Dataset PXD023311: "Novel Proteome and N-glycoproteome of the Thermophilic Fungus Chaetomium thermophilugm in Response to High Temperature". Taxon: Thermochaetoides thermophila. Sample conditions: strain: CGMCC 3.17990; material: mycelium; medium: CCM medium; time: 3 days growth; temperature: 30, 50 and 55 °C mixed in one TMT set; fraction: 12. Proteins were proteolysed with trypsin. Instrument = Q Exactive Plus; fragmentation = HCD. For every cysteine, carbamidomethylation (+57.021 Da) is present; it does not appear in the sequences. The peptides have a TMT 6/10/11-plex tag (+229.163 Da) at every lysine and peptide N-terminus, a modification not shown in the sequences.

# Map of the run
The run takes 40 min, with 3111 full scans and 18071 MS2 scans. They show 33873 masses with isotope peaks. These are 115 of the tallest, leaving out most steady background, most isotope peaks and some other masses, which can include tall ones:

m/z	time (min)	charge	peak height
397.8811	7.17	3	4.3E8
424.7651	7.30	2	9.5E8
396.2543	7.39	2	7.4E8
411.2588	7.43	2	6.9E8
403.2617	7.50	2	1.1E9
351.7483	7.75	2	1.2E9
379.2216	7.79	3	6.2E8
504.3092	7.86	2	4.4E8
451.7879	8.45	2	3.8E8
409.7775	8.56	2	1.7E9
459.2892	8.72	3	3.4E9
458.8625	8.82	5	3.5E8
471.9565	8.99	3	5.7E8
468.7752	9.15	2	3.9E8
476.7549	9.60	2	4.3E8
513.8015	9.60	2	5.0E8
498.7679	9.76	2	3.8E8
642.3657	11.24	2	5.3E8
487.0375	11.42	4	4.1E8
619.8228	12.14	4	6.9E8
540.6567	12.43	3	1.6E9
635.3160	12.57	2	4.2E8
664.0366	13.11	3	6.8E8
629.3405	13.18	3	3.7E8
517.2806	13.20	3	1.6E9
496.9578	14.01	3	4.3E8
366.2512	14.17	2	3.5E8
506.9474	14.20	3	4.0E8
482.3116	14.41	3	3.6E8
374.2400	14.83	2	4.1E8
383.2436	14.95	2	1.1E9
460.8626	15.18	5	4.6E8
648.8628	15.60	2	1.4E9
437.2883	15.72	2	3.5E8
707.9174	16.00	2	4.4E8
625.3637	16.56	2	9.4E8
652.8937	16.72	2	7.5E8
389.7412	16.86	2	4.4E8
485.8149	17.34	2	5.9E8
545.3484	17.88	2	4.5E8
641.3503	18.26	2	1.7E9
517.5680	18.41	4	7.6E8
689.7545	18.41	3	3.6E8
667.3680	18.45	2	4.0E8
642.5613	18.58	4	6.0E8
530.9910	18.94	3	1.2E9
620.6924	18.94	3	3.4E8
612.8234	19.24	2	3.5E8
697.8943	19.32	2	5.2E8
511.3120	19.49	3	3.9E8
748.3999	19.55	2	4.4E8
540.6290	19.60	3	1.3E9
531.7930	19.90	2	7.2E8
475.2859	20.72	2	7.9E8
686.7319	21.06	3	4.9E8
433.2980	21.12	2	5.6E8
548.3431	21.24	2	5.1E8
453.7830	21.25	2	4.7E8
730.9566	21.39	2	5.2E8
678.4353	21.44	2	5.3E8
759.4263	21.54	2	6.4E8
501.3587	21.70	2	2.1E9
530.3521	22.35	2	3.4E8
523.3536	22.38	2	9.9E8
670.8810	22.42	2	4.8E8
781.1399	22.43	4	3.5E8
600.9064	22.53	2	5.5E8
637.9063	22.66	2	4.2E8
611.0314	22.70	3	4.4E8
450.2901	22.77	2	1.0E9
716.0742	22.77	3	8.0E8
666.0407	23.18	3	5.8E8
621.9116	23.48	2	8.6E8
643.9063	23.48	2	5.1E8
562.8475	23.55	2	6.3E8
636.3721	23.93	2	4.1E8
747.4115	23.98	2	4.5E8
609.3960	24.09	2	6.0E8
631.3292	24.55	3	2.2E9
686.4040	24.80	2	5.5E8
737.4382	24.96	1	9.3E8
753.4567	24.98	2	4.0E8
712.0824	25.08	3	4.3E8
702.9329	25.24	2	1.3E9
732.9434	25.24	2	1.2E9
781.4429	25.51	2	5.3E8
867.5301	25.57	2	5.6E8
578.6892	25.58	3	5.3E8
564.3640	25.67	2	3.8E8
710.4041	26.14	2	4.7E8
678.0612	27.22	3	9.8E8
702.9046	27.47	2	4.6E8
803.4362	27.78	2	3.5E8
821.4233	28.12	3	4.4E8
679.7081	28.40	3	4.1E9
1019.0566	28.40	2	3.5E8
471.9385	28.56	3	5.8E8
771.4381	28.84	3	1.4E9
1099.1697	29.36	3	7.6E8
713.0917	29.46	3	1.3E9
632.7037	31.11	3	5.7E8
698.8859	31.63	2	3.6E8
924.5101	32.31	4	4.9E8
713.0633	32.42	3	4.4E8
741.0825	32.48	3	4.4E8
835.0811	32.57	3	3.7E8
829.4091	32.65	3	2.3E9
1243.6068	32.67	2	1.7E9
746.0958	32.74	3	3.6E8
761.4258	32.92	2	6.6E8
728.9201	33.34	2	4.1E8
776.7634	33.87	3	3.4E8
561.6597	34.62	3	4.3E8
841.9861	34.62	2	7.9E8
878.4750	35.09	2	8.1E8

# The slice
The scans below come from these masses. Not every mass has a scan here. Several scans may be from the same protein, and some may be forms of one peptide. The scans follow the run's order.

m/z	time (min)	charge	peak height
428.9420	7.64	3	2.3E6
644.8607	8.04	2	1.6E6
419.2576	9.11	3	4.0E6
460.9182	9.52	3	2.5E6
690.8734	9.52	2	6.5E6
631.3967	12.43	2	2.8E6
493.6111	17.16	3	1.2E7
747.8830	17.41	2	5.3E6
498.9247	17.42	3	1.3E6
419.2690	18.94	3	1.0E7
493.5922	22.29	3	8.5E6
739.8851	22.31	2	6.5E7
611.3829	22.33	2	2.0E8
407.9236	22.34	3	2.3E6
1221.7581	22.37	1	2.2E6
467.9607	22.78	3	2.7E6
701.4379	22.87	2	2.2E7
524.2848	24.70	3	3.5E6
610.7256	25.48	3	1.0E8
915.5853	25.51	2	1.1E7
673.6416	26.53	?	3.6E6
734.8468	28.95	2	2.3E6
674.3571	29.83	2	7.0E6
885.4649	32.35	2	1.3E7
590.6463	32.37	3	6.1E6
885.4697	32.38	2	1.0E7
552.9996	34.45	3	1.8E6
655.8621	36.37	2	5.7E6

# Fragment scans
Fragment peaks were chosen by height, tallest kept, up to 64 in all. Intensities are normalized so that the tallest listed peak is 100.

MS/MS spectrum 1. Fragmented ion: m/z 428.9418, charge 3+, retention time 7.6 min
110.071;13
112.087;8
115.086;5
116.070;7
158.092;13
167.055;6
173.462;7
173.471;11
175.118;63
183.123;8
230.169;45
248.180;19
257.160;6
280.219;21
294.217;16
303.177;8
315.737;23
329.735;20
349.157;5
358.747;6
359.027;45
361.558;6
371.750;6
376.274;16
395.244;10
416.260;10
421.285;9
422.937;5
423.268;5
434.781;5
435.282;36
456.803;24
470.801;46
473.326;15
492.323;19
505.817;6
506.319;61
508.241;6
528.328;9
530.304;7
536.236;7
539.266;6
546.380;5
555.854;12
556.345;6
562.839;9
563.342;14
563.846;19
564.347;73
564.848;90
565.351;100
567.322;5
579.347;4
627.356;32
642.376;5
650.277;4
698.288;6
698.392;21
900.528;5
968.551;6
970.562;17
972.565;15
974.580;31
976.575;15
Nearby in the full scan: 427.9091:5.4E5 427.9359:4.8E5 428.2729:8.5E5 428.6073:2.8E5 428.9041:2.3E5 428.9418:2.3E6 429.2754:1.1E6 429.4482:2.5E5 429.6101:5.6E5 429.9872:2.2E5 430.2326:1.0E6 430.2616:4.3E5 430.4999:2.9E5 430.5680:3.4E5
Assigned peaks:
m/z 112.09: R-NH3 immonium
m/z 158.09: y_1-NH3+
m/z 175.12: y_1+
m/z 230.17: cleaved tag
m/z 257.16: y_2-NH3+
m/z 294.22: b_1++
m/z 329.74: b_2++
m/z 416.26: y_4+
m/z 422.94: precursor-H2O+++
m/z 423.27: precursor-NH3+++
m/z 435.28: b_4++
m/z 470.80: b_5++
m/z 506.32: b_6++
m/z 530.30: y_5+
m/z 555.85: b_7++
m/z 627.36: y_6+
m/z 698.39: y_7+
Plausible peptides:
- KAPNAAVR 99%

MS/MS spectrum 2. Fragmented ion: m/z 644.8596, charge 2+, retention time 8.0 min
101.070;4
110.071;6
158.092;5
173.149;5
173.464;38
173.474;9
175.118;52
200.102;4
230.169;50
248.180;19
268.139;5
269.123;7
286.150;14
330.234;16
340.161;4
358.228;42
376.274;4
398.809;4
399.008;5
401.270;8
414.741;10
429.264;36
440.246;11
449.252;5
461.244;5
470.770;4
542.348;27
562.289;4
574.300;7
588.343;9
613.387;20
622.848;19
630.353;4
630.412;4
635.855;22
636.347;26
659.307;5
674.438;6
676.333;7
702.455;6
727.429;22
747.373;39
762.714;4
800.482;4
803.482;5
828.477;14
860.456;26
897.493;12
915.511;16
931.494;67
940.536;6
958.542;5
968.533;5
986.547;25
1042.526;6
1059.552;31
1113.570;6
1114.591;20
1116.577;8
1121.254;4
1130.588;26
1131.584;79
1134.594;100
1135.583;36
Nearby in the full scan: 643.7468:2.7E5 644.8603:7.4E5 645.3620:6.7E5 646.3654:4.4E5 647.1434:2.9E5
Assigned peaks:
m/z 101.07: Q immonium
m/z 158.09: y_1-NH3+
m/z 175.12: y_1+
m/z 200.10: internal-AQ
m/z 230.17: cleaved tag
m/z 286.15: y_2-NH3+
m/z 330.23: a_1+
m/z 358.23: b_1+
m/z 401.27: a_2+
m/z 429.26: b_2+
m/z 461.24: y_4+
m/z 542.35: b_3+
m/z 562.29: y_5+
m/z 613.39: b_4+
m/z 635.86: precursor-H2O++
m/z 636.35: precursor-NH3++
m/z 659.31: y_6-NH3+
m/z 676.33: y_6+
m/z 727.43: b_5+
m/z 747.37: y_7+
m/z 800.48: a_6+
m/z 828.48: b_6+
m/z 860.46: y_8+
m/z 897.49: b_7-H2O+
m/z 915.51: b_7+
m/z 931.49: y_9+
m/z 958.54: a_8+
m/z 968.53: b_8-H2O+
m/z 986.55: b_8+
m/z 1114.59: b_9+
Plausible peptides:
- QAIANTSAQR 99%

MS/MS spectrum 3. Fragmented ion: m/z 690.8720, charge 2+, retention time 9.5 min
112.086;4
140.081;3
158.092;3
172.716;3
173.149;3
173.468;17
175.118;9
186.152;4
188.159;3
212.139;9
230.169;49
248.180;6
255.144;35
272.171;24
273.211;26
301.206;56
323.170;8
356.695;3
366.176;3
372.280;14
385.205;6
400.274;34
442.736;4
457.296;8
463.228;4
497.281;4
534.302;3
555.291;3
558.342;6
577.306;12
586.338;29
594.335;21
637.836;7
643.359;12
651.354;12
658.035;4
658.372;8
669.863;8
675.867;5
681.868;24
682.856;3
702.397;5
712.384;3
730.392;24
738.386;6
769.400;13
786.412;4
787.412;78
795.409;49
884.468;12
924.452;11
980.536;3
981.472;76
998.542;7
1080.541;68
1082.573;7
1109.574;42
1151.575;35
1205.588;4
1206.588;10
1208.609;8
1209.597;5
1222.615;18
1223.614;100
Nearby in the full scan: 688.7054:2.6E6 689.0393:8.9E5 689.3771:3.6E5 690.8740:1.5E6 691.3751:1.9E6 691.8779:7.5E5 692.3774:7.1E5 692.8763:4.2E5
Assigned peaks:
m/z 112.09: R-NH3 immonium
m/z 158.09: y_1-NH3+
m/z 175.12: y_1+
m/z 230.17: cleaved tag
m/z 255.14: y_2-NH3+
m/z 272.17: y_2+
m/z 273.21: a_1+
m/z 301.21: b_1+
m/z 323.17: internal-PPQ
m/z 372.28: a_2+
m/z 400.27: b_2+
m/z 457.30: b_3+
m/z 497.28: y_4+
m/z 558.34: a_4+
m/z 577.31: y_5-NH3+
m/z 586.34: b_4+
m/z 594.34: y_5+
m/z 643.36: b_5+
m/z 651.35: y_6+
m/z 681.87: precursor-H2O++
m/z 702.40: a_6+
m/z 712.38: b_6-H2O+
m/z 730.39: b_6+
m/z 738.39: y_7+
m/z 769.40: b_7-H2O+
m/z 787.41: b_7+
m/z 795.41: y_8+
m/z 884.47: b_8+
m/z 924.45: y_9+
m/z 981.47: y_10+
m/z 1080.54: y_11+
m/z 1109.57: b_10+
Plausible peptides:
- AVGEGSGPPQPR 99%

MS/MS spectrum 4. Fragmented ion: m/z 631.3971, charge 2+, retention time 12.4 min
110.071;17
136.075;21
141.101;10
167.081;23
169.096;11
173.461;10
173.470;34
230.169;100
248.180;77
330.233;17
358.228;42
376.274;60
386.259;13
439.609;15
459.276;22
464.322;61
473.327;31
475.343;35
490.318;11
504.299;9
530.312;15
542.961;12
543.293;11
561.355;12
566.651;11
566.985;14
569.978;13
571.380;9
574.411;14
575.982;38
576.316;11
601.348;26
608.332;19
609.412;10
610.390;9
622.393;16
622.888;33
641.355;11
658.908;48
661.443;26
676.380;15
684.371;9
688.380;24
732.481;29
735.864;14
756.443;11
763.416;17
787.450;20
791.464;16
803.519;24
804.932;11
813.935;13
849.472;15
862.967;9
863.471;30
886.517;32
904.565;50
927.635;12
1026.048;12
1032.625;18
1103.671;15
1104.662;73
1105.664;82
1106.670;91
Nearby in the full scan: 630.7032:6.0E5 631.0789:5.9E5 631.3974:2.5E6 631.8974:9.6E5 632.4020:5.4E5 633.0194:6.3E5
Assigned peaks:
m/z 230.17: cleaved tag
m/z 330.23: a_1+
m/z 358.23: b_1+
m/z 376.27: y_1+
m/z 459.28: b_2+
m/z 475.34: y_2+
m/z 530.31: b_3+
m/z 574.41: y_3+
m/z 601.35: b_4+
m/z 622.39: precursor-H2O++
m/z 622.89: precursor-NH3++
m/z 661.44: y_4+
m/z 688.38: b_5+
m/z 732.48: y_5+
m/z 787.45: b_6+
m/z 803.52: y_6+
m/z 886.52: b_7+
m/z 904.57: y_7+
Plausible peptides:
- QTAASVVK 99%

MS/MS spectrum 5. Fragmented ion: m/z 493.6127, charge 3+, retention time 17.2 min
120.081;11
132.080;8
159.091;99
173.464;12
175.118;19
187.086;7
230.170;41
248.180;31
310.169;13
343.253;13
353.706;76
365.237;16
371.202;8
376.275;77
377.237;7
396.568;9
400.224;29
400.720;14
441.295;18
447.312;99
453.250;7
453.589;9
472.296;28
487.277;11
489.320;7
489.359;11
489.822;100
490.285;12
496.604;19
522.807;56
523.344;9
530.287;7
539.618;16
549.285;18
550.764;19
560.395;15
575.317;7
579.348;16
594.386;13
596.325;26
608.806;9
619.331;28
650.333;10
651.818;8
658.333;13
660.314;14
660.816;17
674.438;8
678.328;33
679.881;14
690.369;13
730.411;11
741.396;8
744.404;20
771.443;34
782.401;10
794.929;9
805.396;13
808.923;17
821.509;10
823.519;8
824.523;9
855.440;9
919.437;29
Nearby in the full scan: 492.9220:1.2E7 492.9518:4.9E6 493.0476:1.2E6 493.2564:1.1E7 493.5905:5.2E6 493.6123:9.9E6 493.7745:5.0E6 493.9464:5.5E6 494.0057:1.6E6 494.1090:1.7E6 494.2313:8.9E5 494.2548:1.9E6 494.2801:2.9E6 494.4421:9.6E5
Assigned peaks:
m/z 230.17: cleaved tag
m/z 343.25: b_1+
m/z 376.28: y_1+
m/z 447.31: y_2+
m/z 472.30: b_2+
m/z 560.40: y_3+
m/z 619.33: b_3+
m/z 674.44: y_4+
m/z 690.37: b_4+
m/z 741.40: b_5-CH4SO+
m/z 805.40: b_5+
m/z 855.44: b_6-CH4SO+
m/z 919.44: b_6+
Plausible peptides:
- IEM[+15.9949]ADNLAK 99%

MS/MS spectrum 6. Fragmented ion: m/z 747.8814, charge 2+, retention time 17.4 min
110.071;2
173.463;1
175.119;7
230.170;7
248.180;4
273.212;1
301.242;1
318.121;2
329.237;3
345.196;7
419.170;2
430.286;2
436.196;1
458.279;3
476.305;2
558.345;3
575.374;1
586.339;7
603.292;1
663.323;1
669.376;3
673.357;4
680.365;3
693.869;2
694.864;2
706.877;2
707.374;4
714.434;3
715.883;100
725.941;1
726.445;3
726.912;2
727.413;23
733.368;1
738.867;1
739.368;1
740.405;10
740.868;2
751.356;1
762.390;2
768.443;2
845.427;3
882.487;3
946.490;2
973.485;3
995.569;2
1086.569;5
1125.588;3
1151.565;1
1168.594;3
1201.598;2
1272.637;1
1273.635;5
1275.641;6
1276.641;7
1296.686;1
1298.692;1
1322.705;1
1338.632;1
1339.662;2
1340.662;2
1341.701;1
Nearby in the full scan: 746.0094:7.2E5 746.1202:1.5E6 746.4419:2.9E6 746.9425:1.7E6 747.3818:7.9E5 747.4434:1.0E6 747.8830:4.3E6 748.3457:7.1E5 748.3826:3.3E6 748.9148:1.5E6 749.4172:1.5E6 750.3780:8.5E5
Assigned peaks:
m/z 175.12: y_1+
m/z 230.17: cleaved tag
m/z 318.12: y_2-NH3+
m/z 345.20: b_1+
m/z 419.17: y_3-NH3+
m/z 430.29: a_2+
m/z 436.20: y_3+
m/z 458.28: b_2+
m/z 558.35: a_3+
m/z 586.34: b_3+
m/z 663.32: y_5+
m/z 669.38: b_4-CH4SO+
m/z 715.88: precursor-CH4SO++
m/z 733.37: b_4+
m/z 739.37: precursor-NH3++
m/z 762.39: y_6+
m/z 768.44: b_5-CH4SO+
m/z 845.43: y_7-CH4SO+
m/z 882.49: b_6-CH4SO+
m/z 946.49: b_6+
m/z 973.49: y_8-CH4SO+
m/z 995.57: b_7-CH4SO+
m/z 1086.57: y_9-CH4SO+
Plausible peptides:
- DLQM[+15.9949]VNITCR 99%

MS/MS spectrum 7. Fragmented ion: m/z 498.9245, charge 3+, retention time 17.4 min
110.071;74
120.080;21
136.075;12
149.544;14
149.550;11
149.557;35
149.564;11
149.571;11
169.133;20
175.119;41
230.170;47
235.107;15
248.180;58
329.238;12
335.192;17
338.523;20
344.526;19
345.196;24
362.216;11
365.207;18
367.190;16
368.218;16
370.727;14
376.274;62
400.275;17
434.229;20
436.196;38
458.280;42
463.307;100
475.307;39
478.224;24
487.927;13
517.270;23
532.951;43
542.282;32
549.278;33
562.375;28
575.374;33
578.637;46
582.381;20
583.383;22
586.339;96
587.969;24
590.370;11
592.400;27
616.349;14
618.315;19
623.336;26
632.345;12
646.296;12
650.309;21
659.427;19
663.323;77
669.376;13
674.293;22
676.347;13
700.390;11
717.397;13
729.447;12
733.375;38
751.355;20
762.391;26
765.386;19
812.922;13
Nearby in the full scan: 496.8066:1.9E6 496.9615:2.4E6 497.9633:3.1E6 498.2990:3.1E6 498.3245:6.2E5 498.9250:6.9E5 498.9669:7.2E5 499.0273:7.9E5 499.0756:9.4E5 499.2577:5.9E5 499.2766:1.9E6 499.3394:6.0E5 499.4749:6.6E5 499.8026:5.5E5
Same neutral mass as scan 6, at another charge and at about the same time. The peaks in common include that scan's b_1+, b_2+, b_3+, b_4+, y_1+, y_3+, y_5+ and y_6+.
Assigned peaks:
m/z 175.12: y_1+
m/z 230.17: cleaved tag
m/z 345.20: b_1+
m/z 436.20: y_3+
m/z 458.28: b_2+
m/z 549.28: y_4+
m/z 586.34: b_3+
m/z 646.30: y_5-NH3+
m/z 663.32: y_5+
m/z 669.38: b_4-CH4SO+
m/z 733.38: b_4+
m/z 762.39: y_6+
Plausible peptides:
- DLQM[+15.9949]VNITCR 99%

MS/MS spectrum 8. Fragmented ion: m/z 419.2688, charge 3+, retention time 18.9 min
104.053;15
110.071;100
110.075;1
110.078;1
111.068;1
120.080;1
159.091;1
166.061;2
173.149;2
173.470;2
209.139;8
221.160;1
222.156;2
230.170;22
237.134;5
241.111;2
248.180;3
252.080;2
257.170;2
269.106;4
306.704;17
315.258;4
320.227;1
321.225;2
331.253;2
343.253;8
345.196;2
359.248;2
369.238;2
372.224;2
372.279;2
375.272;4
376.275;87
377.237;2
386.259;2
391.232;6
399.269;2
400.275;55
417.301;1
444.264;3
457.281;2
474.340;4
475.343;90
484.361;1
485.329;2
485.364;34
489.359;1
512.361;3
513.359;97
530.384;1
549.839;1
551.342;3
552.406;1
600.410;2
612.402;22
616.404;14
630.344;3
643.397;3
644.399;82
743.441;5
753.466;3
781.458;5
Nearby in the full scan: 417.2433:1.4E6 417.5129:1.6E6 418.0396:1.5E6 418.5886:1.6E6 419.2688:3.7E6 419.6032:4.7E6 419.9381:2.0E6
Assigned peaks:
m/z 104.05: M immonium
m/z 110.07: H immonium
m/z 209.14: internal-HV-CO
m/z 230.17: cleaved tag
m/z 237.13: internal-HV
m/z 241.11: internal-MH-CO
m/z 269.11: internal-MH
m/z 306.70: y_3++
m/z 315.26: a_1+
m/z 343.25: b_1+
m/z 359.25: y_1-NH3+
m/z 372.22: y_4++
m/z 372.28: a_2+
m/z 376.28: y_1+
m/z 391.23: b_5++
m/z 400.28: b_2+
m/z 457.28: y_6++
m/z 475.34: y_2+
m/z 485.36: a_3+
m/z 513.36: b_3+
m/z 612.40: y_3+
m/z 616.40: a_4+
m/z 644.40: b_4+
m/z 743.44: y_4+
m/z 753.47: a_5+
m/z 781.46: b_5+
Plausible peptides:
- LGIMHVK 99%

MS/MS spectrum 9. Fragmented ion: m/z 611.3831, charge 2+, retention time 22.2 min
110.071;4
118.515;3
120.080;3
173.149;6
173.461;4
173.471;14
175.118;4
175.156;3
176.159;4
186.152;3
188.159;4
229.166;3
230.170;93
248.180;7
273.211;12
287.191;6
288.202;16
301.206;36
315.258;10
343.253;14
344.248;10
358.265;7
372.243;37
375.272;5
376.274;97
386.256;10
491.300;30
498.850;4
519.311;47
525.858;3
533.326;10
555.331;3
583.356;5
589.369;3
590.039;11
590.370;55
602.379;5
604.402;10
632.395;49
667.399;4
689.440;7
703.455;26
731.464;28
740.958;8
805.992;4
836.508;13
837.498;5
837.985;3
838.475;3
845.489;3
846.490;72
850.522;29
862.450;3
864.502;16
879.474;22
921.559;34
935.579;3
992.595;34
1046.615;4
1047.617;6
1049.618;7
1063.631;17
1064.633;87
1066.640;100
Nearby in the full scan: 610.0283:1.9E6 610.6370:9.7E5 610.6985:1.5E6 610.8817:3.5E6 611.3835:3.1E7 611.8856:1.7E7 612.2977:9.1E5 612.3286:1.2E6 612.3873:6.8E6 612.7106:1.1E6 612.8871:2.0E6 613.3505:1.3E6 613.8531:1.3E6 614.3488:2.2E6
Assigned peaks:
m/z 120.08: F immonium
m/z 230.17: cleaved tag
m/z 273.21: a_1+
m/z 301.21: b_1+
m/z 344.25: a_2+
m/z 358.27: y_1-H2O+
m/z 372.24: b_2+
m/z 376.27: y_1+
m/z 491.30: y_2+
m/z 519.31: b_3+
m/z 590.37: y_3+
m/z 602.38: precursor-H2O++
m/z 604.40: a_4+
m/z 632.40: b_4+
m/z 703.46: y_4+
m/z 731.46: b_5+
m/z 846.49: b_6+
m/z 850.52: y_5+
m/z 921.56: y_6+
Plausible peptides:
- AAFIVDK 98%

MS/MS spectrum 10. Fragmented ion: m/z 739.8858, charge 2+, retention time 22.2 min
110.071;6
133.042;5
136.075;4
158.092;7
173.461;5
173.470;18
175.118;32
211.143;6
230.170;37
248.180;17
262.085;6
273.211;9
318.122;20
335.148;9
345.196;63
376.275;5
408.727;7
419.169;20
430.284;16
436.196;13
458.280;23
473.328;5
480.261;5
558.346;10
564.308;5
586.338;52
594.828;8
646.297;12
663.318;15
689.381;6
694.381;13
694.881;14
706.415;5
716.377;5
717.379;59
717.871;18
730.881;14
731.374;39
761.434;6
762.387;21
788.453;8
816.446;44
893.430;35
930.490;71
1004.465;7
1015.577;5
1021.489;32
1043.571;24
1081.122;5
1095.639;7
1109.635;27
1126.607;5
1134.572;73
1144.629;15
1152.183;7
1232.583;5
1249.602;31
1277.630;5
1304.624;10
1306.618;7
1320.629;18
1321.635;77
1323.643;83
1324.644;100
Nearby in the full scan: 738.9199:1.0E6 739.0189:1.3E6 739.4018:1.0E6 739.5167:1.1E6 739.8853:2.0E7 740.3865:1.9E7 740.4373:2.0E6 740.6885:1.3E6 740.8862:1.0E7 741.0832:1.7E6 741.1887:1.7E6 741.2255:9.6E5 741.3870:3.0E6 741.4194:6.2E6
Against scan 6, this peptide measures about 15.99 Da lighter. Recurring here: that scan's b_1+, b_2+, b_3+, y_1+, y_3+, y_5+ and y_6+. Moved by the same mass: that scan's b_4+ to 717.38, b_6+ to 930.49.
Assigned peaks:
m/z 133.04: C(cam) immonium
m/z 158.09: y_1-NH3+
m/z 175.12: y_1+
m/z 230.17: cleaved tag
m/z 262.09: internal-TC
m/z 318.12: y_2-NH3+
m/z 335.15: y_2+
m/z 345.20: b_1+
m/z 419.17: y_3-NH3+
m/z 430.28: a_2+
m/z 436.20: y_3+
m/z 458.28: b_2+
m/z 558.35: a_3+
m/z 586.34: b_3+
m/z 646.30: y_5-NH3+
m/z 663.32: y_5+
m/z 689.38: a_4+
m/z 717.38: b_4+
m/z 730.88: precursor-H2O++
m/z 731.37: precursor-NH3++
m/z 762.39: y_6+
m/z 788.45: a_5+
m/z 816.45: b_5+
m/z 893.43: y_7+
m/z 930.49: b_6+
m/z 1004.47: y_8-NH3+
m/z 1015.58: a_7+
m/z 1021.49: y_8+
m/z 1043.57: b_7+
m/z 1126.61: b_8-H2O+
m/z 1134.57: y_9+
m/z 1144.63: b_8+
Plausible peptides:
- DLQMVNITCR 99%

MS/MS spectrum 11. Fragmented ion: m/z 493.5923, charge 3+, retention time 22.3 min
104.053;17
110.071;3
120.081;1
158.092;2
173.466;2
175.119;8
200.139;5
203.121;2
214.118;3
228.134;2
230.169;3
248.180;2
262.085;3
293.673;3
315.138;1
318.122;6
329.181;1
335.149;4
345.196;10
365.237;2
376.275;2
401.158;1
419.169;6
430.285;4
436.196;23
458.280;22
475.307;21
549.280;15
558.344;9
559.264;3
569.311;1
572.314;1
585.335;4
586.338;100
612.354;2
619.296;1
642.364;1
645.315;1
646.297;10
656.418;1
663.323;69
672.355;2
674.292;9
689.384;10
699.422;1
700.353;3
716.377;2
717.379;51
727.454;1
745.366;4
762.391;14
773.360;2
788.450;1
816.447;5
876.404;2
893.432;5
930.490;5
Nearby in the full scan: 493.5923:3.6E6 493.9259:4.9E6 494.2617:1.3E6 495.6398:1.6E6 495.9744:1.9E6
The same neutral mass as scan 10, in a different charge state and at about the same time. Shared peaks include that scan's b_5+, b_6+, y_1+, y_2+, y_3+, y_5+, y_6+ and y_7+.
Assigned peaks:
m/z 104.05: M immonium
m/z 158.09: y_1-NH3+
m/z 175.12: y_1+
m/z 200.14: internal-NI-CO
m/z 214.12: internal-VN
m/z 228.13: internal-NI
m/z 230.17: cleaved tag
m/z 262.09: internal-TC
m/z 318.12: y_2-NH3+
m/z 329.18: internal-NIT
m/z 335.15: y_2+
m/z 345.20: b_1+
m/z 419.17: y_3-NH3+
m/z 430.29: a_2+
m/z 436.20: y_3+
m/z 458.28: b_2+
m/z 549.28: y_4+
m/z 558.34: a_3+
m/z 569.31: b_3-NH3+
m/z 586.34: b_3+
m/z 645.32: y_5-H2O+
m/z 646.30: y_5-NH3+
m/z 663.32: y_5+
m/z 689.38: a_4+
m/z 700.35: b_4-NH3+
m/z 717.38: b_4+
m/z 745.37: y_6-NH3+
m/z 762.39: y_6+
m/z 788.45: a_5+
m/z 816.45: b_5+
m/z 876.40: y_7-NH3+
m/z 893.43: y_7+
m/z 930.49: b_6+
Plausible peptides:
- DLQMVNITCR 99%

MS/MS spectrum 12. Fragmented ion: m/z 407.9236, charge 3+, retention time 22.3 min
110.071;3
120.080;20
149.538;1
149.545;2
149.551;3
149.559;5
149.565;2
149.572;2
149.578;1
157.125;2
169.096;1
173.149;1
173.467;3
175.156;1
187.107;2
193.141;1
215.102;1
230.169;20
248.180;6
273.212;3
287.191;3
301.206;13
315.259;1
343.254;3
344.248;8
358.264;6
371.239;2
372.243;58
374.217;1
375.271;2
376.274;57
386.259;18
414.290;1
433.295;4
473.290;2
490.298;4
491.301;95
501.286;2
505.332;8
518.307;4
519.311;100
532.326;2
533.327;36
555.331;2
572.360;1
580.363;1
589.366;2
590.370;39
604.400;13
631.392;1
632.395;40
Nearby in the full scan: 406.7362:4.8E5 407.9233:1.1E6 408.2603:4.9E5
The same neutral mass as scan 9, at another charge and at about the same time. The peaks in common include that scan's b_1+, b_2+, b_3+, b_4+, y_1+, y_2+ and y_3+.
Assigned peaks:
m/z 120.08: F immonium
m/z 187.11: internal-VD-CO
m/z 215.10: internal-VD
m/z 230.17: cleaved tag
m/z 273.21: a_1+
m/z 301.21: b_1+
m/z 344.25: a_2+
m/z 358.26: y_1-H2O+
m/z 372.24: b_2+
m/z 376.27: y_1+
m/z 473.29: y_2-H2O+
m/z 491.30: y_2+
m/z 519.31: b_3+
m/z 572.36: y_3-H2O+
m/z 590.37: y_3+
m/z 604.40: a_4+
m/z 632.40: b_4+
Plausible peptides:
- AAFIVDK 90%
- GVFVVDK 5%
More than one peptide fits the precursor and some of the fragments.

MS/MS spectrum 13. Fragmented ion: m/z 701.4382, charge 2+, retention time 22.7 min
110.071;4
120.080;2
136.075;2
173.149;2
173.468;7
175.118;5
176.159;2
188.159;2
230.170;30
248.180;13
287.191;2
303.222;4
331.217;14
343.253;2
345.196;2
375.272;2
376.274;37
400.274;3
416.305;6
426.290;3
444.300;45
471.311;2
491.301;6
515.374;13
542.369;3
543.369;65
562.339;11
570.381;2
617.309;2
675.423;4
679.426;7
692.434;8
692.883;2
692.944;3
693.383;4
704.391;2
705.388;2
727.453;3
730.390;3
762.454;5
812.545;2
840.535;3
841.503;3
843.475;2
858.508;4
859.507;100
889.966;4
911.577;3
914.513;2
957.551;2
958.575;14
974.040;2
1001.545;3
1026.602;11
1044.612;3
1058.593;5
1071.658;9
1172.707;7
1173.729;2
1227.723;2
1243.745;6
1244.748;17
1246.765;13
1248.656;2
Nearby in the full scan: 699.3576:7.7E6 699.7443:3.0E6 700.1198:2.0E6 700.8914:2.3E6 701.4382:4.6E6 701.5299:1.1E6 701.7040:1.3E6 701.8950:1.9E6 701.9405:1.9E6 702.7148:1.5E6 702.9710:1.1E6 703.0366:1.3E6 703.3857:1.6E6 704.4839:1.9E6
Assigned peaks:
m/z 230.17: cleaved tag
m/z 303.22: a_1+
m/z 331.22: b_1+
m/z 376.27: y_1+
m/z 416.31: a_2+
m/z 426.29: b_2-H2O+
m/z 444.30: b_2+
m/z 491.30: y_2+
m/z 515.37: a_3+
m/z 543.37: b_3+
m/z 562.34: y_3+
m/z 675.42: y_4+
m/z 692.43: precursor-H2O++
m/z 727.45: b_5+
m/z 762.45: y_5+
m/z 812.55: a_6+
m/z 840.54: b_6+
m/z 841.50: y_6-H2O+
m/z 859.51: y_6+
m/z 911.58: b_7+
m/z 958.58: y_7+
m/z 1026.60: b_8+
m/z 1071.66: y_8+
Plausible peptides:
- TLVPSIADK 99%

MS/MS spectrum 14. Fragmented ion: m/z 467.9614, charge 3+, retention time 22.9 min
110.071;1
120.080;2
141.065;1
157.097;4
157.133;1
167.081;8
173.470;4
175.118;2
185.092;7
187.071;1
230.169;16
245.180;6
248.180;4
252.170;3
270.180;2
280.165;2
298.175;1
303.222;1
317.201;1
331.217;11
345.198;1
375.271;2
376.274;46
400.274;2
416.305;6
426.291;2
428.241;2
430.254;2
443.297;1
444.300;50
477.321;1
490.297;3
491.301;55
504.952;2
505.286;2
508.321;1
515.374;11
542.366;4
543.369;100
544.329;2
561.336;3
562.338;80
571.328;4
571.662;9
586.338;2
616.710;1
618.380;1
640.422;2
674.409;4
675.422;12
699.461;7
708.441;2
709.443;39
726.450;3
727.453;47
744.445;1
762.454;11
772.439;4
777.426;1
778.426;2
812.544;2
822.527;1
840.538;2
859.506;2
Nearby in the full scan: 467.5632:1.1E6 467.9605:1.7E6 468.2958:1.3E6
The same neutral mass as scan 13, at another charge and at about the same time. The peaks in common include scan 13's b_5+, b_6+, y_1+, y_2+, y_3+, y_4+, y_5+ and y_6+.
Assigned peaks:
m/z 157.10: internal-PS-CO
m/z 167.08: internal-PS-H2O
m/z 185.09: internal-PS
m/z 187.07: internal-AD
m/z 230.17: cleaved tag
m/z 280.17: internal-PSI-H2O
m/z 298.18: internal-PSI
m/z 303.22: a_1+
m/z 331.22: b_1+
m/z 376.27: y_1+
m/z 416.31: a_2+
m/z 426.29: b_2-H2O+
m/z 430.25: y_6++
m/z 444.30: b_2+
m/z 491.30: y_2+
m/z 515.37: a_3+
m/z 543.37: b_3+
m/z 544.33: y_3-H2O+
m/z 562.34: y_3+
m/z 640.42: b_4+
m/z 675.42: y_4+
m/z 699.46: a_5+
m/z 709.44: b_5-H2O+
m/z 727.45: b_5+
m/z 744.45: y_5-H2O+
m/z 762.45: y_5+
m/z 812.54: a_6+
m/z 822.53: b_6-H2O+
m/z 840.54: b_6+
m/z 859.51: y_6+
Plausible peptides:
- TLVPSIADK 99%

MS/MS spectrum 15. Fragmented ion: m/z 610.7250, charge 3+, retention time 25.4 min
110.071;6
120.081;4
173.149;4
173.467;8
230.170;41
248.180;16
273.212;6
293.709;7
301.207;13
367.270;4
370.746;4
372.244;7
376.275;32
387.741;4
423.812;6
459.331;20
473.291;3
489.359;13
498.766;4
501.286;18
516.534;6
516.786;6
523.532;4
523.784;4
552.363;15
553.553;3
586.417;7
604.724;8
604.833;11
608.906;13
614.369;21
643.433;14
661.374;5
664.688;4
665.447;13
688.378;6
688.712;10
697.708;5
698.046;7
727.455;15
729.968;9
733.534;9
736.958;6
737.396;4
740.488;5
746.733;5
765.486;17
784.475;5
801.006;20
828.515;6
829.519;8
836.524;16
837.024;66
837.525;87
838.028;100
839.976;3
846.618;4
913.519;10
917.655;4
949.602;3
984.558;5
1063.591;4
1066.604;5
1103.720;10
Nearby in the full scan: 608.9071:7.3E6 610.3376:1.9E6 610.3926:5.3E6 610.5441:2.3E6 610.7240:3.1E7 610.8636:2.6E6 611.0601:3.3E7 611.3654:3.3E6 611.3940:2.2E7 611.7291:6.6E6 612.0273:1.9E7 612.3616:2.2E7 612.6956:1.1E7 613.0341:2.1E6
Assigned peaks:
m/z 230.17: cleaved tag
m/z 273.21: a_1+
m/z 301.21: b_1+
m/z 367.27: y_2++
m/z 372.24: b_2+
m/z 376.28: y_1+
m/z 423.81: y_3++
m/z 459.33: y_4++
m/z 473.29: a_3+
m/z 501.29: b_3+
m/z 552.36: y_6++
m/z 604.72: precursor-H2O+++
m/z 608.91: y_7++
m/z 614.37: b_4+
m/z 665.45: y_8++
m/z 727.46: b_5+
m/z 729.97: y_9++
m/z 733.53: y_2+
m/z 765.49: y_10++
m/z 784.48: b_6+
m/z 846.62: y_3+
m/z 913.52: b_7+
m/z 917.66: y_4+
m/z 984.56: b_8+
m/z 1103.72: y_6+
Plausible peptides:
- AAELIGEAIKK 99%

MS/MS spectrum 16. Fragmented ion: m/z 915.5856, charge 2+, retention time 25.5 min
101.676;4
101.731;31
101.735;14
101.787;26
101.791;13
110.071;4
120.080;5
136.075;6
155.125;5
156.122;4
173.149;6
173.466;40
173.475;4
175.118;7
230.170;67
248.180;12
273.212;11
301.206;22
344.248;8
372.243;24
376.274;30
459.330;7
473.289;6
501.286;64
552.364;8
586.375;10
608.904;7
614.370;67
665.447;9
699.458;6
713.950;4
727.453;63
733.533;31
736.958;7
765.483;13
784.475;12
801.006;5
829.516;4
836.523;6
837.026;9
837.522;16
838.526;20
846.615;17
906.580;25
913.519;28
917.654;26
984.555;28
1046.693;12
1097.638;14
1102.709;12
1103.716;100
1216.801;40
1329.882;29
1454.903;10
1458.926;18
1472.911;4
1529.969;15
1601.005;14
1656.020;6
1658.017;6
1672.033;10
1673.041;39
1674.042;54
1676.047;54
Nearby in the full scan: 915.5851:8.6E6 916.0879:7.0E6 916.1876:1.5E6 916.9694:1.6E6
Same neutral mass as scan 15, at another charge and at about the same time. Recurring here: scan 15's y_2+, y_3+, y_4+, y_6+, y_6++, y_7++, y_8++ and y_10++.
Assigned peaks:
m/z 230.17: cleaved tag
m/z 273.21: a_1+
m/z 301.21: b_1+
m/z 344.25: a_2+
m/z 372.24: b_2+
m/z 376.27: y_1+
m/z 473.29: a_3+
m/z 501.29: b_3+
m/z 552.36: y_6++
m/z 586.38: a_4+
m/z 608.90: y_7++
m/z 614.37: b_4+
m/z 665.45: y_8++
m/z 699.46: a_5+
m/z 727.45: b_5+
m/z 733.53: y_2+
m/z 765.48: y_10++
m/z 784.48: b_6+
m/z 846.62: y_3+
m/z 906.58: precursor-H2O++
m/z 913.52: b_7+
m/z 917.65: y_4+
m/z 984.56: b_8+
m/z 1046.69: y_5+
m/z 1097.64: b_9+
m/z 1103.72: y_6+
m/z 1216.80: y_7+
m/z 1329.88: y_8+
m/z 1454.90: b_10+
m/z 1458.93: y_9+
m/z 1529.97: y_10+
Plausible peptides:
- AAELIGEAIKK 99%

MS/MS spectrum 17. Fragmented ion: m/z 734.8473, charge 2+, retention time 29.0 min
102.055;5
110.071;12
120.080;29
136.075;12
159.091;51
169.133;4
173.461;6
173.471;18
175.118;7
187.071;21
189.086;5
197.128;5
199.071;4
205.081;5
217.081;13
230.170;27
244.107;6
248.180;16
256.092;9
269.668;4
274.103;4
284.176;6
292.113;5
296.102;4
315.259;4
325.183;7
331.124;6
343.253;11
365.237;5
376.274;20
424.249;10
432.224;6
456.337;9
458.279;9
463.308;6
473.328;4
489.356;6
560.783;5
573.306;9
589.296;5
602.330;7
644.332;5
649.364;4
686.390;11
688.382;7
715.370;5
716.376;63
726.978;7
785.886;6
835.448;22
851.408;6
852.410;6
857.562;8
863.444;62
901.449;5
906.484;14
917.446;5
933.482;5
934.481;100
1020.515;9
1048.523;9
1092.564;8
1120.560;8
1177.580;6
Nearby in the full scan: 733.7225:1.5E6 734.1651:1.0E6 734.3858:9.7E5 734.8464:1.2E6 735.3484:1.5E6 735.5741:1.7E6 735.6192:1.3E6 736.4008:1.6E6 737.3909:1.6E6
Assigned peaks:
m/z 102.06: E immonium
m/z 120.08: F immonium
m/z 159.09: W immonium
m/z 187.07: y_2-H2O+
m/z 189.09: internal-SE-CO
m/z 199.07: internal-SE-H2O
m/z 205.08: y_2+
m/z 217.08: internal-SE
m/z 230.17: cleaved tag
m/z 244.11: internal-WG
m/z 274.10: y_3-H2O+
m/z 292.11: y_3+
m/z 315.26: a_1+
m/z 331.12: y_4-H2O+
m/z 343.25: b_1+
m/z 458.28: b_2+
m/z 602.33: b_4+
m/z 688.38: a_5+
m/z 716.38: b_5+
m/z 835.45: a_6+
m/z 863.44: b_6+
m/z 906.48: a_7+
m/z 917.45: b_7-NH3+
m/z 934.48: b_7+
m/z 1092.56: a_8+
m/z 1120.56: b_8+
m/z 1177.58: b_9+
Plausible peptides:
- LDSGNFAWGSEG 99%

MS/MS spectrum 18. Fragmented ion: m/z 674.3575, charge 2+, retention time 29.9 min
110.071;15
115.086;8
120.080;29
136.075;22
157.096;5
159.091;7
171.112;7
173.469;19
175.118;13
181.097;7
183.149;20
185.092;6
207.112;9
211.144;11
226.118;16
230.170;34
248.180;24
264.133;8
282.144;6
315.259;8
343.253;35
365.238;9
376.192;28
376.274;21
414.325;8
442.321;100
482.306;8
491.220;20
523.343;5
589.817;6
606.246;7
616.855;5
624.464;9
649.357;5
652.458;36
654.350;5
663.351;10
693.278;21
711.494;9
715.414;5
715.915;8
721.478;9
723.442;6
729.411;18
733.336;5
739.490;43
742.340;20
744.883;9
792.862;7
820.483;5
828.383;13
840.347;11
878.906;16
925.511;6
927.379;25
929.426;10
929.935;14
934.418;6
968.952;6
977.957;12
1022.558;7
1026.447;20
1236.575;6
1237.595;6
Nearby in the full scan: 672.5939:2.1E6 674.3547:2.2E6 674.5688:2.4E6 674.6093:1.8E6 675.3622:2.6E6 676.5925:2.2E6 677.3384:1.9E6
Assigned peaks: -
Plausible peptides: no peptide assigned

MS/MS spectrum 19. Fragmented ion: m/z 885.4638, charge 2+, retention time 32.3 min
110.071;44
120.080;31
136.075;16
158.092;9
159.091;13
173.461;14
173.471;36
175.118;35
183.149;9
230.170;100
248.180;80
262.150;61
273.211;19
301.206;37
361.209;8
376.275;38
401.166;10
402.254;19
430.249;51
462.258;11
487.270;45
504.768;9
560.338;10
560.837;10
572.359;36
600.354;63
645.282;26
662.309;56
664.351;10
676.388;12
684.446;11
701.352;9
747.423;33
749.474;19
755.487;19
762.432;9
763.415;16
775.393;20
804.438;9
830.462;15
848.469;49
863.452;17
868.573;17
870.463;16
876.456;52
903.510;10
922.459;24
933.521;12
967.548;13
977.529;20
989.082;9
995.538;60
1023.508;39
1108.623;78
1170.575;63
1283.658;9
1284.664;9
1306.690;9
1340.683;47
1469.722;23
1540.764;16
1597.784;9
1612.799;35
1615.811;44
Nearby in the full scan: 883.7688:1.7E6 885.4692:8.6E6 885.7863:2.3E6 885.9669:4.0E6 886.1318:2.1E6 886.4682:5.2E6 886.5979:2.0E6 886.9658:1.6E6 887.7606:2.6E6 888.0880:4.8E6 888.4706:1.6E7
Assigned peaks:
m/z 120.08: F immonium
m/z 158.09: y_1-NH3+
m/z 175.12: y_1+
m/z 230.17: cleaved tag
m/z 262.15: y_2+
m/z 273.21: a_1+
m/z 301.21: b_1+
m/z 401.17: internal-PSSQ[+0.9840]
m/z 402.25: a_2+
m/z 430.25: b_2+
m/z 487.27: b_3+
m/z 572.36: a_4+
m/z 600.35: b_4+
m/z 645.28: y_6-NH3+
m/z 662.31: y_6+
m/z 747.42: b_5+
m/z 775.39: y_7+
m/z 830.46: b_6-H2O+
m/z 848.47: b_6+
m/z 876.46: precursor-H2O++
m/z 922.46: y_8+
m/z 967.55: a_7+
m/z 977.53: b_7-H2O+
m/z 995.54: b_7+
m/z 1023.51: y_9+
m/z 1108.62: b_8+
m/z 1170.58: y_10+
m/z 1283.66: y_11+
m/z 1284.66: y_11+ isotope
m/z 1340.68: y_12+
m/z 1469.72: y_13+
Plausible peptides:
- AEGIFTFLPSSQ[+0.9840]SR 95%

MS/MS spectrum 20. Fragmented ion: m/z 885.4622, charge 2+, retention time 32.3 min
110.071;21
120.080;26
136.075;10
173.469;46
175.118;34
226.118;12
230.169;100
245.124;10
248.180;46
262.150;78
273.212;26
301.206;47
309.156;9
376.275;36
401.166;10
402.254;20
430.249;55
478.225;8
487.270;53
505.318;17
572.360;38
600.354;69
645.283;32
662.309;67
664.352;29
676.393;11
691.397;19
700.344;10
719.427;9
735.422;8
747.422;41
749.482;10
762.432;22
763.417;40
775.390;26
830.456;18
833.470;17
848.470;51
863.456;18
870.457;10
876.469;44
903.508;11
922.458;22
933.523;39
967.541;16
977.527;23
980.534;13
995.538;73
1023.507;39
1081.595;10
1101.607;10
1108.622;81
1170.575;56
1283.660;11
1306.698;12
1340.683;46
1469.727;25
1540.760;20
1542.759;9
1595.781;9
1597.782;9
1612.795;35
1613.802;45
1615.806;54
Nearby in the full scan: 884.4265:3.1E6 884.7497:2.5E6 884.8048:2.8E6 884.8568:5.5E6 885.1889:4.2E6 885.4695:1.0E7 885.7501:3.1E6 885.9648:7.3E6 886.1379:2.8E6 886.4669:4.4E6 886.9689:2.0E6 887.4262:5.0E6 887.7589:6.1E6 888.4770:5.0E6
The same precursor as scan 19 and at about the same time. Shared peaks include that scan's y_6+, y_7+, y_8+, y_9+, y_10+, y_11+, y_12+ and y_13+.
Assigned peaks:
m/z 120.08: F immonium
m/z 175.12: y_1+
m/z 230.17: cleaved tag
m/z 245.12: y_2-NH3+
m/z 262.15: y_2+
m/z 273.21: a_1+
m/z 301.21: b_1+
m/z 401.17: internal-PSSQ[+0.9840]
m/z 402.25: a_2+
m/z 430.25: b_2+
m/z 478.23: y_4+
m/z 487.27: b_3+
m/z 572.36: a_4+
m/z 600.35: b_4+
m/z 645.28: y_6-NH3+
m/z 662.31: y_6+
m/z 719.43: a_5+
m/z 747.42: b_5+
m/z 775.39: y_7+
m/z 830.46: b_6-H2O+
m/z 848.47: b_6+
m/z 922.46: y_8+
m/z 967.54: a_7+
m/z 977.53: b_7-H2O+
m/z 995.54: b_7+
m/z 1023.51: y_9+
m/z 1108.62: b_8+
m/z 1170.58: y_10+
m/z 1283.66: y_11+
m/z 1340.68: y_12+
m/z 1469.73: y_13+
Plausible peptides:
- AEGIFTFLPSSQ[+0.9840]SR 98%

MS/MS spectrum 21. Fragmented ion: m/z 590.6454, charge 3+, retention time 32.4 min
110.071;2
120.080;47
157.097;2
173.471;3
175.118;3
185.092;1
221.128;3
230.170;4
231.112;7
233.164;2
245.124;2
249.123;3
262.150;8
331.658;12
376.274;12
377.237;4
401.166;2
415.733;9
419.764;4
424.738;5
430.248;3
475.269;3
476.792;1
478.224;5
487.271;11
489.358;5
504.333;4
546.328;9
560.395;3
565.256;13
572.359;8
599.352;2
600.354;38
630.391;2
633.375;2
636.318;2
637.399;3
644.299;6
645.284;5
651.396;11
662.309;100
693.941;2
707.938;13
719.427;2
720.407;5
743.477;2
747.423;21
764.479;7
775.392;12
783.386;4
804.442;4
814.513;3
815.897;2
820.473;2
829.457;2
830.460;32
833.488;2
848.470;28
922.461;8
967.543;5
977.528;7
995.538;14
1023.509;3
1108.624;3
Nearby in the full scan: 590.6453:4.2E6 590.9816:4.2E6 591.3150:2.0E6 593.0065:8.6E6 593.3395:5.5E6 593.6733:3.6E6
Same neutral mass as scan 19, at another charge and at about the same time. Shared peaks include that scan's b_7+, b_8+, y_1+, y_2+, y_6+, y_7+, y_8+ and y_9+.
Assigned peaks:
m/z 120.08: F immonium
m/z 157.10: internal-PS-CO
m/z 175.12: y_1+
m/z 185.09: internal-PS
m/z 221.13: internal-FT-CO
m/z 230.17: cleaved tag
m/z 231.11: internal-FT-H2O
m/z 245.12: y_2-NH3+
m/z 249.12: internal-FT
m/z 262.15: y_2+
m/z 331.66: y_6++
m/z 401.17: internal-PSSQ[+0.9840]
m/z 430.25: b_2+
m/z 478.22: y_4+
m/z 487.27: b_3+
m/z 565.26: y_5+
m/z 572.36: a_4+
m/z 600.35: b_4+
m/z 644.30: y_6-H2O+
m/z 645.28: y_6-NH3+
m/z 662.31: y_6+
m/z 719.43: a_5+
m/z 747.42: b_5+
m/z 775.39: y_7+
m/z 820.47: a_6+
m/z 830.46: b_6-H2O+
m/z 848.47: b_6+
m/z 922.46: y_8+
m/z 967.54: a_7+
m/z 977.53: b_7-H2O+
m/z 995.54: b_7+
m/z 1023.51: y_9+
m/z 1108.62: b_8+
Plausible peptides:
- AEGIFTFLPSSQ[+0.9840]SR 98%

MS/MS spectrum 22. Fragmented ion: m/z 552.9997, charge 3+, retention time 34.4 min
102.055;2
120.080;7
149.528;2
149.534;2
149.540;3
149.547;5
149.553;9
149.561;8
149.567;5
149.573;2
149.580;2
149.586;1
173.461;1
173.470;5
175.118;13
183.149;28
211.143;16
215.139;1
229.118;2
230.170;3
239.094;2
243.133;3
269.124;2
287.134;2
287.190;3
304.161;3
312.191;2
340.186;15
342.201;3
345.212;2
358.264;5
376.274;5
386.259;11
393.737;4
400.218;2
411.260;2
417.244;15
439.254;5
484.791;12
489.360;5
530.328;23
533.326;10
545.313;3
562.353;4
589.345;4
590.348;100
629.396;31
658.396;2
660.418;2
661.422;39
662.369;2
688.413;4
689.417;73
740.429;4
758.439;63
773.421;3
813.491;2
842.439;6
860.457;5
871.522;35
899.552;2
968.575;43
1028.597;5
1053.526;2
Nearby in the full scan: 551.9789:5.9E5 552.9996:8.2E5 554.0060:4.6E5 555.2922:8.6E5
Assigned peaks:
m/z 102.06: E immonium
m/z 120.08: F immonium
m/z 175.12: y_1+
m/z 183.15: internal-PL-CO
m/z 211.14: internal-PL
m/z 215.14: internal-LE-CO
m/z 229.12: internal-EV
m/z 230.17: cleaved tag
m/z 243.13: internal-LE
m/z 287.13: y_2-NH3+
m/z 287.19: b_1+
m/z 304.16: y_2+
m/z 340.19: internal-PLE
m/z 342.20: internal-LEV
m/z 358.26: a_2+
m/z 386.26: b_2+
m/z 400.22: y_3-NH3+
m/z 417.24: y_3+
m/z 439.25: internal-VPLE
m/z 484.79: y_8++
m/z 530.33: y_4+
m/z 533.33: b_3+
m/z 562.35: a_4+
m/z 590.35: b_4+
m/z 629.40: y_5+
m/z 661.42: a_5+
m/z 689.42: b_5+
m/z 740.43: y_6-H2O+
m/z 758.44: y_6+
m/z 871.52: y_7+
m/z 899.55: b_7+
m/z 968.58: y_8+
m/z 1028.60: b_8+
Plausible peptides:
- GVFGVPLEVIIER 99%

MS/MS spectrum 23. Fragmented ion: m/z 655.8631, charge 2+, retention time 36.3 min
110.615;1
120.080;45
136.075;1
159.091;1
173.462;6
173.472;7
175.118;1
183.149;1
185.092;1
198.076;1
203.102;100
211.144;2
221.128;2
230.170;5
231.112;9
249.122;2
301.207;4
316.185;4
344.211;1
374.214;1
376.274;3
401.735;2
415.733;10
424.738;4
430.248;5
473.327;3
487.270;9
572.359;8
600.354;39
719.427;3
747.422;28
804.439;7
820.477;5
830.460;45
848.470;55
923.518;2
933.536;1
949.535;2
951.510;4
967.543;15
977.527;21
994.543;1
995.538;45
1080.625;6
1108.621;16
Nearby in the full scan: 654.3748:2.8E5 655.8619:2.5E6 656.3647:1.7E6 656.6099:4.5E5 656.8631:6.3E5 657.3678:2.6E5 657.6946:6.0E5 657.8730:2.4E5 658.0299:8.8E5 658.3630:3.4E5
Against scan 20, the neutral mass is about 459.20 Da lighter. Shared peaks include that scan's b_1+, b_2+, b_3+, b_4+, b_5+, b_6+, b_7+ and b_8+. Moved by the same mass: that scan's y_7+ to 316.19 (y_3+ here).
Assigned peaks:
m/z 120.08: F immonium
m/z 183.15: internal-LP-CO
m/z 185.09: y_2-H2O+
m/z 203.10: y_2+
m/z 211.14: internal-LP
m/z 221.13: internal-FT-CO
m/z 230.17: cleaved tag
m/z 231.11: internal-FT-H2O
m/z 249.12: internal-FT
m/z 301.21: b_1+
m/z 316.19: y_3+
m/z 430.25: b_2+
m/z 487.27: b_3+
m/z 572.36: a_4+
m/z 600.35: b_4+
m/z 719.43: a_5+
m/z 747.42: b_5+
m/z 820.48: a_6+
m/z 830.46: b_6-H2O+
m/z 848.47: b_6+
m/z 967.54: a_7+
m/z 977.53: b_7-H2O+
m/z 995.54: b_7+
m/z 1080.63: a_8+
m/z 1108.62: b_8+
Plausible peptides:
- AEGIFTFLPS 99%

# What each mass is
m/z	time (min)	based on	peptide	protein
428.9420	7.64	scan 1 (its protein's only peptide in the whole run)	KAPNAAVR	Uncharacterized protein (G0SGI2) (rests on one peptide)
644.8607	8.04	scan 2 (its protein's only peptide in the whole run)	QAIANTSAQR	Uncharacterized protein (G0SD55) (rests on one peptide)
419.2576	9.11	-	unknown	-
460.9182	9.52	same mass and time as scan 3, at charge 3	AVGEGSGPPQPR	Putative GTPase-activating protein (G0S0C4)
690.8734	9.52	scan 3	AVGEGSGPPQPR	Putative GTPase-activating protein (G0S0C4)
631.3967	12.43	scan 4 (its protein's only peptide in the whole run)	QTAASVVK	TOG domain-containing protein (G0RZM7) (rests on one peptide)
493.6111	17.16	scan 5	IEM[+15.9949]ADNLAK	Mitochondrial outer membrane protein porin (G0SEB1)
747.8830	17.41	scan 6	DLQM[+15.9949]VNITCR	Prohibitin (G0SCJ5)
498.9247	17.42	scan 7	DLQM[+15.9949]VNITCR	Prohibitin (G0SCJ5)
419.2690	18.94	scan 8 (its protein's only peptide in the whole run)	LGIMHVK	Vesicular-fusion protein SEC18 (G0RYH0) (rests on one peptide)
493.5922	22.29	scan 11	DLQMVNITCR	Prohibitin (G0SCJ5)
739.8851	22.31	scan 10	DLQMVNITCR	Prohibitin (G0SCJ5)
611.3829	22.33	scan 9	AAFIVDK	Prohibitin (G0SCJ5)
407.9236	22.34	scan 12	AAFIVDK	Prohibitin (G0SCJ5)
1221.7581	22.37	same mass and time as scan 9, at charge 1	AAFIVDK	Prohibitin (G0SCJ5)
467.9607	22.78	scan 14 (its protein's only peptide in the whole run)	TLVPSIADK	RNA polymerase Rpb4/RPC9 core domain-containing protein (G0S0I8) (rests on one peptide)
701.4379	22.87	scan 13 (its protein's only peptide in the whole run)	TLVPSIADK	RNA polymerase Rpb4/RPC9 core domain-containing protein (G0S0I8) (rests on one peptide)
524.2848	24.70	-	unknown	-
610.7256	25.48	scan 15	AAELIGEAIKK	Prohibitin (G0SCJ5)
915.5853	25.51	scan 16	AAELIGEAIKK	Prohibitin (G0SCJ5)
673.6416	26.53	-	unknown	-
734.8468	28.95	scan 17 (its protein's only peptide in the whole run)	LDSGNFAWGSEG	40S ribosomal protein S8 (G0RY45) (rests on one peptide)
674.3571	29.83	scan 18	unknown	-
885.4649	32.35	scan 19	AEGIFTFLPSSQ[+0.9840]SR	Mitochondrial outer membrane protein porin (G0SEB1)
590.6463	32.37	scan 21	AEGIFTFLPSSQ[+0.9840]SR	Mitochondrial outer membrane protein porin (G0SEB1)
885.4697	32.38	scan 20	AEGIFTFLPSSQ[+0.9840]SR	Mitochondrial outer membrane protein porin (G0SEB1)
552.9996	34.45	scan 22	GVFGVPLEVIIER	Putative GTPase-activating protein (G0S0C4)
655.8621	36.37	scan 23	AEGIFTFLPS	Mitochondrial outer membrane protein porin (G0SEB1)

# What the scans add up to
- Scans 3 and 22: 2 peptides of Putative GTPase-activating protein (CTHT_0009520, G0S0C4, Chaetomium thermophilum). These scans cover residues 719-730 and 799-811 of its 1157 residues.
- Scans 5, 19, 20, 21 and 23: 3 peptides of Mitochondrial outer membrane protein porin (CTHT_0063120, G0SEB1, Chaetomium thermophilum). These scans cover residues 84-92 and 96-109 of its 283 residues.
- Scans 6, 7, 9, 10, 11, 12, 15 and 16: 3 peptides of Prohibitin (CTHT_0057460, G0SCJ5, Chaetomium thermophilum). These scans cover residues 116-125, 228-234 and 252-262 of its 308 residues.